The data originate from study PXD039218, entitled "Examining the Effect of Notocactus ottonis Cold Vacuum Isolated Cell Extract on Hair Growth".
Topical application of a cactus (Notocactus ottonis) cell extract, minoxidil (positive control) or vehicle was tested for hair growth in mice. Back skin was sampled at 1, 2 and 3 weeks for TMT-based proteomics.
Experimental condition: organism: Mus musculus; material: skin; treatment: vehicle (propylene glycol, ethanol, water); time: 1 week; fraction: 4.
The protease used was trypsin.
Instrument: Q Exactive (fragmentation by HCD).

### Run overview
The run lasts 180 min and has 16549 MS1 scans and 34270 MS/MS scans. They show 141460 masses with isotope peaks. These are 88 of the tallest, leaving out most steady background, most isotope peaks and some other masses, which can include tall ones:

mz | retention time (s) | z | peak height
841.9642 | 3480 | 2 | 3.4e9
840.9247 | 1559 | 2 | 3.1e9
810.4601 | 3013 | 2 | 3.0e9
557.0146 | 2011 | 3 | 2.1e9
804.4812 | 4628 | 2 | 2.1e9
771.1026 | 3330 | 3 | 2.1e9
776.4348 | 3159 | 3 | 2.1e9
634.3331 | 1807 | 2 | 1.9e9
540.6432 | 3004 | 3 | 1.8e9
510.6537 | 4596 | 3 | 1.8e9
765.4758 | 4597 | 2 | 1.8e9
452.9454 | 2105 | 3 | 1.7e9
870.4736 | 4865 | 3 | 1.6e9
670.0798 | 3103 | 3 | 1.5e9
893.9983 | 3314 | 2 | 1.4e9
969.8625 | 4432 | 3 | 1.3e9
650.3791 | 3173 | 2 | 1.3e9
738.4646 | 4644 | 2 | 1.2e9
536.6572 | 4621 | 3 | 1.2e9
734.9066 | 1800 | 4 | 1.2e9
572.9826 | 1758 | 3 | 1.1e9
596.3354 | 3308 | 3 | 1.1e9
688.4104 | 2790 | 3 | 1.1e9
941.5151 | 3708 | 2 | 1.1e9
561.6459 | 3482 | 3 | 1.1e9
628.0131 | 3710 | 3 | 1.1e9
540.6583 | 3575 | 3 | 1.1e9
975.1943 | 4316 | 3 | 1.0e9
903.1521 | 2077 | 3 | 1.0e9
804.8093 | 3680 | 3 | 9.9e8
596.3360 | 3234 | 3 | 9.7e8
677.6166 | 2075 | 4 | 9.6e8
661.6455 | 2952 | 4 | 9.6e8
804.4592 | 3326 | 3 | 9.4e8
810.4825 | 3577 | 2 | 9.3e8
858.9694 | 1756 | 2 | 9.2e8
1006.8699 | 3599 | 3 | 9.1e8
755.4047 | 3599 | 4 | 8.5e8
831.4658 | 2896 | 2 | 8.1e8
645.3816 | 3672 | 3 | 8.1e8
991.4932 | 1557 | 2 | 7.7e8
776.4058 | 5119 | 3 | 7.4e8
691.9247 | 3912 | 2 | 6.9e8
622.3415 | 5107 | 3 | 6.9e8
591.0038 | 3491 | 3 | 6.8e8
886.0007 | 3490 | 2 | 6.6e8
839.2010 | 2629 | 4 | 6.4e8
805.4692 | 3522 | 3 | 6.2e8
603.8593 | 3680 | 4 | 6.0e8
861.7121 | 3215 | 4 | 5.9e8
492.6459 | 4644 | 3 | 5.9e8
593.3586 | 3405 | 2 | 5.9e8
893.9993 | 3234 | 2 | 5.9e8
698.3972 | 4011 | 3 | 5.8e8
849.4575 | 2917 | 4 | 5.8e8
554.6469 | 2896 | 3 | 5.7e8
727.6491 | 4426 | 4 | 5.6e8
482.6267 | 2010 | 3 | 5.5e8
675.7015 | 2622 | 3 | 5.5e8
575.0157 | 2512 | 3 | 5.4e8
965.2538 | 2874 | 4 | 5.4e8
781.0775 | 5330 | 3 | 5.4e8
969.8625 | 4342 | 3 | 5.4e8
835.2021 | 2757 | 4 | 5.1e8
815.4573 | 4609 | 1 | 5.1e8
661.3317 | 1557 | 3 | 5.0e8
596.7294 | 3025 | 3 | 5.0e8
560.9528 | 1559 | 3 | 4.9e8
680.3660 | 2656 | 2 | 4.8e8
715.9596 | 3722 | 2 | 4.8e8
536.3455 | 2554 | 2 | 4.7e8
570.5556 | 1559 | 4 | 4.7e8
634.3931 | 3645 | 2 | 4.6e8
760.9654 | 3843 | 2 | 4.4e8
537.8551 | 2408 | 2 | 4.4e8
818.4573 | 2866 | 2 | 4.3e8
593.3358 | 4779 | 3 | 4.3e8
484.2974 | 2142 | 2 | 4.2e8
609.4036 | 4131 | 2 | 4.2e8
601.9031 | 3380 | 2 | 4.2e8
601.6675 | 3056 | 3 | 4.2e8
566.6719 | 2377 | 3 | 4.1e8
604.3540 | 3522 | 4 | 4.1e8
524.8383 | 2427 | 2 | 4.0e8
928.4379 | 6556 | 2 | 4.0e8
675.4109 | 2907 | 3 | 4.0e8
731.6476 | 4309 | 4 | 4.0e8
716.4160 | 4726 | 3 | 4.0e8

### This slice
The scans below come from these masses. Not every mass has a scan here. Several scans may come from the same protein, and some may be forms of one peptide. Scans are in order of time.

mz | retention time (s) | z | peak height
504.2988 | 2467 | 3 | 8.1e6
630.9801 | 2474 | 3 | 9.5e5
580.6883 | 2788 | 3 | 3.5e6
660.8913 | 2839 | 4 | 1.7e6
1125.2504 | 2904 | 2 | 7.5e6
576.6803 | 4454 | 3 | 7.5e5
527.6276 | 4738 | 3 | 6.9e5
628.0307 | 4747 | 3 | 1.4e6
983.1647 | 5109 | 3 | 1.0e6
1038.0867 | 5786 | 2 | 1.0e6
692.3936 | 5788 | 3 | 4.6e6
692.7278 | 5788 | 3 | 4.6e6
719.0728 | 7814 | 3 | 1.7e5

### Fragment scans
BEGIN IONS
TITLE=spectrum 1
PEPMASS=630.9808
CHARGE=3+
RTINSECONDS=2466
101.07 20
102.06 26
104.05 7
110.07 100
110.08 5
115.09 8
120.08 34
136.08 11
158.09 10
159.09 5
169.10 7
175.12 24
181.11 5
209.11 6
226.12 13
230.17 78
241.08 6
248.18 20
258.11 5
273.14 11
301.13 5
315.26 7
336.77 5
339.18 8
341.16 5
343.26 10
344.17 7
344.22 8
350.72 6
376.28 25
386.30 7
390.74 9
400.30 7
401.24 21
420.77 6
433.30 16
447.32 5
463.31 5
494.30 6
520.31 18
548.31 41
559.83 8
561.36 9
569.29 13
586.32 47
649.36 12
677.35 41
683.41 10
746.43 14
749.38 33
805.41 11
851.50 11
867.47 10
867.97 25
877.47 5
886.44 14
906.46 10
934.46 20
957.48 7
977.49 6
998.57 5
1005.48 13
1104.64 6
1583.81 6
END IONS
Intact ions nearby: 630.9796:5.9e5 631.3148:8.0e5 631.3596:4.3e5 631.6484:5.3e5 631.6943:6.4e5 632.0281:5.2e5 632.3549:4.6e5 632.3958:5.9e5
Fragment matches:
m/z 101.07: imm(Q)
m/z 102.06: imm(E)
m/z 110.07: imm(H)
m/z 120.08: imm(F)
m/z 136.08: imm(Y)
m/z 158.09: y1-NH3+
m/z 159.09: imm(W)
m/z 175.12: y1+
m/z 181.11: internal AH-CO
m/z 209.11: internal AH
m/z 226.12: internal PQ
m/z 230.17: intact tag
m/z 258.11: internal EQ
m/z 273.14: internal HY-CO
m/z 301.13: internal HY
m/z 344.17: y2-NH3+
m/z 344.22: b2+
m/z 401.24: b3+
m/z 520.31: a4+
m/z 548.31: b4+
m/z 569.29: y4-NH3+
m/z 586.32: y4+
m/z 649.36: a5+
m/z 677.35: b5+
m/z 749.38: y5+
m/z 805.41: b6+
m/z 886.44: y6+
m/z 906.46: a7+
m/z 934.46: b7+
m/z 957.48: y7+
m/z 1005.48: b8+
Potential peptides:
#1 [+229.1629]-GGGFEQEAHYPQWR: 99%

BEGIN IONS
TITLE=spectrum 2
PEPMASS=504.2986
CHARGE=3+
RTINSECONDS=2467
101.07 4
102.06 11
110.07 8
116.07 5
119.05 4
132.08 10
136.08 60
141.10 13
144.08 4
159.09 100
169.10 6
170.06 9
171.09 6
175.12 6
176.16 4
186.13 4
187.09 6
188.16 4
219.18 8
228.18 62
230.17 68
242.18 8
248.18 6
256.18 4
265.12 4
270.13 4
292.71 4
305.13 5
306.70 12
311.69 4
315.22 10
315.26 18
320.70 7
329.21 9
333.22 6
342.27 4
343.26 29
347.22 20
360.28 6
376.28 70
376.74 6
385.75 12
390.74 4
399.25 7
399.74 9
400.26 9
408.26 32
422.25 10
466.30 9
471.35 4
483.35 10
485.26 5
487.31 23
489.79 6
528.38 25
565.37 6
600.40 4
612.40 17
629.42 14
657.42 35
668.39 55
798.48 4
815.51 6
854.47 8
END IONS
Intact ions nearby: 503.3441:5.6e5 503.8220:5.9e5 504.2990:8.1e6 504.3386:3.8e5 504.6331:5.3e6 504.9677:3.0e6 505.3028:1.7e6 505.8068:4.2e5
Fragment matches:
m/z 102.06: imm(E)
m/z 136.08: imm(Y)
m/z 159.09: imm(W)
m/z 230.17: intact tag
m/z 320.70: b4-NH3++
m/z 329.21: b4++
m/z 376.28: y1+
m/z 422.25: b5++
m/z 471.35: b2+
m/z 487.31: y2-H2O+
m/z 600.40: b3+
m/z 629.42: a4+
m/z 657.42: b4+
m/z 668.39: y3+
m/z 854.47: y4+
Potential peptides:
#1 K[+229.1629]IEGWYEK[+229.1629]: 40%
#2 [+229.1629]-KIEGWYEK[+229.1629]: 15%
Too few site-determining ions to place the modification firmly.

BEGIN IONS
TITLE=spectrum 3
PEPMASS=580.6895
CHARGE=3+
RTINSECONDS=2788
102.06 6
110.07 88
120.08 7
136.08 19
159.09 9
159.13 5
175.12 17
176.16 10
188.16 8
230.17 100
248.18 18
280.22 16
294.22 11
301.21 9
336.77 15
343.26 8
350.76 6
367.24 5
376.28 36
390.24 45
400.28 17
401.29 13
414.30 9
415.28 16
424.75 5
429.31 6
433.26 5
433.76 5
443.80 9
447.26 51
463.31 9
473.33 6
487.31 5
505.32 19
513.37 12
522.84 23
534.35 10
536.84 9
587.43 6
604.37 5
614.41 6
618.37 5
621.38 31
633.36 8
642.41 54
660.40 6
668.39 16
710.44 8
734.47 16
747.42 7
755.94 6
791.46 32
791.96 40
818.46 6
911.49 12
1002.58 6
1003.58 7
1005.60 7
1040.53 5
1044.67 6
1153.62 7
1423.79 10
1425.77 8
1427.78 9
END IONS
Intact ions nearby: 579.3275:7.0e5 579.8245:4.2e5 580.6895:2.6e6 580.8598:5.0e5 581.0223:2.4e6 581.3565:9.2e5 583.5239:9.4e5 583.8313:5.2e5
Fragment matches:
m/z 102.06: imm(E)
m/z 136.08: imm(Y)
m/z 159.09: imm(W)
m/z 230.17: intact tag
m/z 294.22: b1++
m/z 350.76: b2++
m/z 376.28: y1+
m/z 415.28: b3++
m/z 443.80: b4++
m/z 487.31: y2-H2O+
m/z 505.32: y2+
m/z 536.84: b5++
m/z 587.43: b1+
m/z 618.37: b6++
m/z 668.39: y3+
m/z 911.49: y5+
m/z 1040.53: y6+
m/z 1153.62: y7+
Potential peptides:
#1 [+229.1629]-K[+229.1629]IEGWYEK[+229.1629]: 99%

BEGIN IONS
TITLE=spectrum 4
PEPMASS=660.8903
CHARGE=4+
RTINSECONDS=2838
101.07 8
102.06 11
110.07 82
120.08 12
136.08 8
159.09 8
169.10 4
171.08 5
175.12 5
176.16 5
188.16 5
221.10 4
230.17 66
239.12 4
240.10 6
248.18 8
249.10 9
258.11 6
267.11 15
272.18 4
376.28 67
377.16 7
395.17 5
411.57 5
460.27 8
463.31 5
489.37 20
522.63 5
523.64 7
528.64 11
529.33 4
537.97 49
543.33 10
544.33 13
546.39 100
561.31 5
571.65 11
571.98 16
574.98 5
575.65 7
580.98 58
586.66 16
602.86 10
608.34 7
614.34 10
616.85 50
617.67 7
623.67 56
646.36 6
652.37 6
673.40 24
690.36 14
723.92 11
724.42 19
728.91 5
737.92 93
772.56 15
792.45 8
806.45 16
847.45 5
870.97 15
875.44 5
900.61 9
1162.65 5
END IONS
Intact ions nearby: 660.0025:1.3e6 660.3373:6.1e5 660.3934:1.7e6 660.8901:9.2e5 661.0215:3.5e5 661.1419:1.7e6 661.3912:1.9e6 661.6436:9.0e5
Fragment matches:
m/z 101.07: imm(Q)
m/z 102.06: imm(E)
m/z 110.07: imm(H)
m/z 230.17: intact tag
m/z 239.12: internal EH-CO
m/z 240.10: internal EQ-H2O
m/z 249.10: internal EH-H2O
m/z 258.11: internal EQ
m/z 267.11: internal EH
m/z 376.28: y1+
m/z 377.16: internal HEQ-H2O
m/z 395.17: internal HEQ
m/z 460.27: b2+
m/z 489.37: y2+
m/z 537.97: b10+++
m/z 546.39: y3+
m/z 561.31: b3+
m/z 580.98: b11+++
m/z 608.34: b7-NH3++
m/z 616.85: b7++
m/z 623.67: b12+++
m/z 673.40: b8++
m/z 690.36: b4+
m/z 728.91: b9-H2O++
m/z 737.92: b9++
m/z 772.56: y5+
m/z 806.45: b10++
m/z 847.45: a6+
m/z 870.97: b11++
m/z 875.44: b6+
m/z 900.61: y6+
Potential peptides:
#1 [+229.1629]-TETEGQK[+229.1629]LEHEQLLGIK[+229.1629]: 99%

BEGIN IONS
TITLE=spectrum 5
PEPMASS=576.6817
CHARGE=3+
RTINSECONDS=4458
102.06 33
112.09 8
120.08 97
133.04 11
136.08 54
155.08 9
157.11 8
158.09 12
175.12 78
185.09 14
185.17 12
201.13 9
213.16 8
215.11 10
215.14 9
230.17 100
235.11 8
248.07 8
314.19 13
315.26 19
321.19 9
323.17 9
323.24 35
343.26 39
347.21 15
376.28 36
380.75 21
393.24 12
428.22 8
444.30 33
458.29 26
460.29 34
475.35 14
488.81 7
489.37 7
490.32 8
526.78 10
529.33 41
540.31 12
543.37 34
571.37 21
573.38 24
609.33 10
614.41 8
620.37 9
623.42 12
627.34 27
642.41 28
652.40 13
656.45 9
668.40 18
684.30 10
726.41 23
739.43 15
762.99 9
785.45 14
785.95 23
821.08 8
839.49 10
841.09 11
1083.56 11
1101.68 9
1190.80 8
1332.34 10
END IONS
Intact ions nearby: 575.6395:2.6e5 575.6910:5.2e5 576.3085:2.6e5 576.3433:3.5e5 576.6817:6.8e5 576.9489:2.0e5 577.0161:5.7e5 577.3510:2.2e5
Fragment matches:
m/z 102.06: imm(E)
m/z 112.09: imm(R-NH3)
m/z 120.08: imm(F)
m/z 136.08: imm(Y)
m/z 157.11: y1-H2O+
m/z 158.09: y1-NH3+
m/z 175.12: y1+
m/z 230.17: intact tag
m/z 323.24: y3++
m/z 380.75: y4++
m/z 393.24: b1+
m/z 540.31: b2+
m/z 609.33: b3-H2O+
m/z 627.34: b3+
m/z 668.40: y9++
m/z 726.41: b4+
m/z 839.49: b5+
m/z 1083.56: b7+
Potential peptides:
#1 [+229.1629]-YFSVIEDLK[+229.1629]R: 99%

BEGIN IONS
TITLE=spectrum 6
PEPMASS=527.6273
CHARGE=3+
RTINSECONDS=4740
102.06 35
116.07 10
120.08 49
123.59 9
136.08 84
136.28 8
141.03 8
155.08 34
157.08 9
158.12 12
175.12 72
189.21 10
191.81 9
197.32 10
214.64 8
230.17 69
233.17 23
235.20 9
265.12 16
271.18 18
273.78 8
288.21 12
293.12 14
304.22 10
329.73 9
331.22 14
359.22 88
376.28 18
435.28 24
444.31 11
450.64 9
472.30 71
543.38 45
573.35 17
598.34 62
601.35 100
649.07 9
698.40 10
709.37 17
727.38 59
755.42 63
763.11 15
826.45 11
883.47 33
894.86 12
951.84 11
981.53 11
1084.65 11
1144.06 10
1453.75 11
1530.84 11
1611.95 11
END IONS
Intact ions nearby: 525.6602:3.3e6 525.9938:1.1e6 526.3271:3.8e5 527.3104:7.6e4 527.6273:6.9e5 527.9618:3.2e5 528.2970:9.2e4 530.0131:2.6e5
Fragment matches:
m/z 102.06: imm(E)
m/z 120.08: imm(F)
m/z 136.08: imm(Y)
m/z 155.08: internal PG
m/z 175.12: y1+
m/z 230.17: intact tag
m/z 265.12: internal EY-CO
m/z 271.18: y2-NH3+
m/z 288.21: y2+
m/z 293.12: internal EY
m/z 331.22: a1+
m/z 359.22: b1+
m/z 435.28: y3+
m/z 444.31: a2+
m/z 472.30: b2+
m/z 573.35: a3+
m/z 598.34: y4+
m/z 601.35: b3+
m/z 698.40: b4+
m/z 709.37: y5-H2O+
m/z 727.38: y5+
m/z 755.42: b5+
m/z 826.45: y6+
m/z 883.47: y7+
Potential peptides:
#1 [+229.1629]-ELEPGVEYFIR: 99%

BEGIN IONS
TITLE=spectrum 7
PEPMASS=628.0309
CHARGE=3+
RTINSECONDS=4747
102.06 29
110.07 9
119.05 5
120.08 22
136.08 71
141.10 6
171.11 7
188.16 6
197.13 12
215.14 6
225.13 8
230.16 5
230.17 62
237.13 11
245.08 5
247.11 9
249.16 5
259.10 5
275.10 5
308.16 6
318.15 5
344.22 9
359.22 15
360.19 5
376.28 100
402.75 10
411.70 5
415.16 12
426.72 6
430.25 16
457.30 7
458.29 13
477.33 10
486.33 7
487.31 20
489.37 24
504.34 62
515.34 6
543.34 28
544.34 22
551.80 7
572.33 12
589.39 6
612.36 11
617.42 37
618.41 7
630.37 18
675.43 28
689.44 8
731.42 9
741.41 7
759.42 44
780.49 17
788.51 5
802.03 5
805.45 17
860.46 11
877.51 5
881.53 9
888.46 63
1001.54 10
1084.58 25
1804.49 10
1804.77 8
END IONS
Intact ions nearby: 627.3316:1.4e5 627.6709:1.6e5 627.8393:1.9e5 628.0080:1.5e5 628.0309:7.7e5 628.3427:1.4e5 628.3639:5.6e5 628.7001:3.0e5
Fragment matches:
m/z 102.06: imm(E)
m/z 136.08: imm(Y)
m/z 197.13: internal LT-H2O
m/z 215.14: internal LT
m/z 230.17: intact tag
m/z 259.10: internal EE
m/z 359.22: b1+
m/z 376.28: y1+
m/z 430.25: b2+
m/z 486.33: y2-H2O+
m/z 487.31: y2-NH3+
m/z 504.34: y2+
m/z 515.34: a3+
m/z 543.34: b3+
m/z 612.36: b4-H2O+
m/z 617.42: y3+
m/z 630.37: b4+
m/z 731.42: a5+
m/z 741.41: b5-H2O+
m/z 759.42: b5+
m/z 780.49: y4+
m/z 860.46: a6+
m/z 881.53: y5+
m/z 888.46: b6+
m/z 1001.54: b7+
m/z 1084.58: b8-H2O+
Potential peptides:
#1 [+229.1629]-EALSEELTYLQK[+229.1629]: 99%

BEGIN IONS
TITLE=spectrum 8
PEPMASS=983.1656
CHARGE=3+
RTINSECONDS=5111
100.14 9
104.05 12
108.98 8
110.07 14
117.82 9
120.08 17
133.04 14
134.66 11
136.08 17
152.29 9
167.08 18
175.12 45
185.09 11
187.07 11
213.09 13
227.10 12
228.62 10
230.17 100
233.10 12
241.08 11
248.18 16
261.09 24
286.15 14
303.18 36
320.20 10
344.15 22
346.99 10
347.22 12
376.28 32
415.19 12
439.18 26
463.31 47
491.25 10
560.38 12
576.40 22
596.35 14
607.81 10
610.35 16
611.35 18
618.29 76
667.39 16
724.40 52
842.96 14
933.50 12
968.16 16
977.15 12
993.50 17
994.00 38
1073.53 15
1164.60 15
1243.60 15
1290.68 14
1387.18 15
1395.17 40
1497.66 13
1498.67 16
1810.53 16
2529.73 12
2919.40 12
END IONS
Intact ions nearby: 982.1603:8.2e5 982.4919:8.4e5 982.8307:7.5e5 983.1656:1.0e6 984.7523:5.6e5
Fragment matches:
m/z 133.04: imm(C(cam))
m/z 136.08: imm(Y)
m/z 175.12: y1+
m/z 230.17: intact tag
m/z 286.15: y2-NH3+
m/z 303.18: y2+
m/z 415.19: y7-NH3++
m/z 491.25: b2+
m/z 610.35: b6++
m/z 618.29: y5+
m/z 724.40: b8++
m/z 993.50: b12++
m/z 994.00: b12++ iso1
m/z 1073.53: y9+
m/z 1497.66: y12+
m/z 1498.67: y12+ iso1
Potential peptides:
#1 [+229.1629]-TC[+57.0215]LEK[+229.1629]EIDTYC[+57.0215]NLLDGEEQR picked at isotope +3: 90%

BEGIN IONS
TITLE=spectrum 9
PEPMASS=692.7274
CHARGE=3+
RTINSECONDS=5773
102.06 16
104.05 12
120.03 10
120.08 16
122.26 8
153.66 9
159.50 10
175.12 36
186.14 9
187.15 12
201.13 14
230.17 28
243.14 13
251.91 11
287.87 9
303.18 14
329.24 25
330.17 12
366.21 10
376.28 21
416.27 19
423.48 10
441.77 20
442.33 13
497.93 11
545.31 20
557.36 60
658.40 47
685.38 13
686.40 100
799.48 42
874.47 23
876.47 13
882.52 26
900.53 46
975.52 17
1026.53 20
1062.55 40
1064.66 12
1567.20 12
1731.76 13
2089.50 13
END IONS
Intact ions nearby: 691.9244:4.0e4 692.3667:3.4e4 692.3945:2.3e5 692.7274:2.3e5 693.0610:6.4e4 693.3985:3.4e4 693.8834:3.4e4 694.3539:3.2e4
Fragment matches:
m/z 102.06: imm(E)
m/z 175.12: y1+
m/z 201.13: internal LS
m/z 230.17: intact tag
m/z 243.14: internal EL
m/z 303.18: y2+
m/z 329.24: b1+
m/z 330.17: internal TDL
m/z 416.27: y3+
m/z 442.33: b2+
m/z 545.31: y4+
m/z 557.36: b3+
m/z 658.40: y5+
m/z 686.40: b4+
m/z 799.48: b5+
m/z 874.47: y7+
m/z 882.52: b6-H2O+
m/z 900.53: b6+
m/z 975.52: y8+
m/z 1062.55: y9+
Potential peptides:
#1 [+229.1629]-VLDELTLSTTDLEIQR picked at isotope +1: 99%

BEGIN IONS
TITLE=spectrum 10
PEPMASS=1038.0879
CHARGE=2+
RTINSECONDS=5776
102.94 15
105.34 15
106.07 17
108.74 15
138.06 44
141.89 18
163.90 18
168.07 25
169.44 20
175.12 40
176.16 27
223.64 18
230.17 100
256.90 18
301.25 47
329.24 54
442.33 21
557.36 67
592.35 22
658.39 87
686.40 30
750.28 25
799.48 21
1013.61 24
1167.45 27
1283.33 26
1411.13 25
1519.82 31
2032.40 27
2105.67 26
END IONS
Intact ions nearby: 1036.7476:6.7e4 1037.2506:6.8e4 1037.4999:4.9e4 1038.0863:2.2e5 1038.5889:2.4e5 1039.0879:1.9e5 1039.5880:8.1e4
Fragment matches:
m/z 175.12: y1+
m/z 230.17: intact tag
m/z 301.25: a1+
m/z 329.24: b1+
m/z 442.33: b2+
m/z 557.36: b3+
m/z 658.39: y5+
m/z 686.40: b4+
m/z 799.48: b5+
m/z 1013.61: b7+
Potential peptides:
#1 [+229.1629]-VLDELTLSTTDLEIQR: 99%

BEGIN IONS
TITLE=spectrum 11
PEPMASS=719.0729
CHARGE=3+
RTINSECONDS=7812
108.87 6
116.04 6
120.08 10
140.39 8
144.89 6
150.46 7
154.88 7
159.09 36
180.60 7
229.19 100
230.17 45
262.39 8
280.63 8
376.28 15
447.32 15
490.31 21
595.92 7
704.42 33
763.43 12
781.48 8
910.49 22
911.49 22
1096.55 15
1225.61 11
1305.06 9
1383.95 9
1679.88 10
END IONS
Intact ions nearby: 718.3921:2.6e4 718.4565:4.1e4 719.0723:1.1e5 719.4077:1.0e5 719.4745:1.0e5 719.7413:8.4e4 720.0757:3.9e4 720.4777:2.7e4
Fragment matches:
m/z 120.08: imm(F)
m/z 159.09: imm(W)
m/z 230.17: intact tag
m/z 376.28: y1+
m/z 447.32: y2+
m/z 704.42: y5+
m/z 763.43: b5+
m/z 910.49: b6+
m/z 911.49: b6+ iso1
m/z 1225.61: b8+
Potential peptides:
#1 [+229.1629]-LEFGSFWELIGEAAK[+229.1629]: 99%

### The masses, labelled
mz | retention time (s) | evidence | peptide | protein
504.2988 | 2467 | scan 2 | K[+229.1629]IEGWYEK[+229.1629] (only a guess) | Krt26 (or a close relative), if the peptide is right
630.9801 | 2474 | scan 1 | [+229.1629]-GGGFEQEAHYPQWR | Mtmr9
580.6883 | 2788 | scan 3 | [+229.1629]-K[+229.1629]IEGWYEK[+229.1629] | Krt26 (or a close relative)
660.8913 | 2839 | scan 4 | [+229.1629]-TETEGQK[+229.1629]LEHEQLLGIK[+229.1629] | Krt26 (or a close relative)
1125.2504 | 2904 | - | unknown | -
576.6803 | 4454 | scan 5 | [+229.1629]-YFSVIEDLK[+229.1629]R | Krt26 (or a close relative)
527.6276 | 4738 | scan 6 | [+229.1629]-ELEPGVEYFIR | Tnc
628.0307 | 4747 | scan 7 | [+229.1629]-EALSEELTYLQK[+229.1629] | Krt26 (or a close relative)
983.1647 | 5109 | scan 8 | [+229.1629]-TC[+57.0215]LEK[+229.1629]EIDTYC[+57.0215]NLLDGEEQR picked at isotope +3 | Krt26 (or a close relative)
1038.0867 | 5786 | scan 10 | [+229.1629]-VLDELTLSTTDLEIQR | Krt26 (or a close relative)
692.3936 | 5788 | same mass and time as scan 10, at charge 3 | [+229.1629]-VLDELTLSTTDLEIQR | Krt26 (or a close relative)
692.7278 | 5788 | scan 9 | [+229.1629]-VLDELTLSTTDLEIQR picked at isotope +1 | Krt26 (or a close relative)
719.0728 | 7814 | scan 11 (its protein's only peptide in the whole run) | [+229.1629]-LEFGSFWELIGEAAK[+229.1629] | S100a14 (rests on one peptide)

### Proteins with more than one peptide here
- Scans 3, 4, 5, 7, 8, 9 and 10: 6 peptides of Keratin, type I cytoskeletal 26 (Krt26, Q3TRJ4, Mus musculus). These scans cover residues 111-118, 134-143, 193-220 and 358-394 of its 462 residues. Scan 2 may belong here too.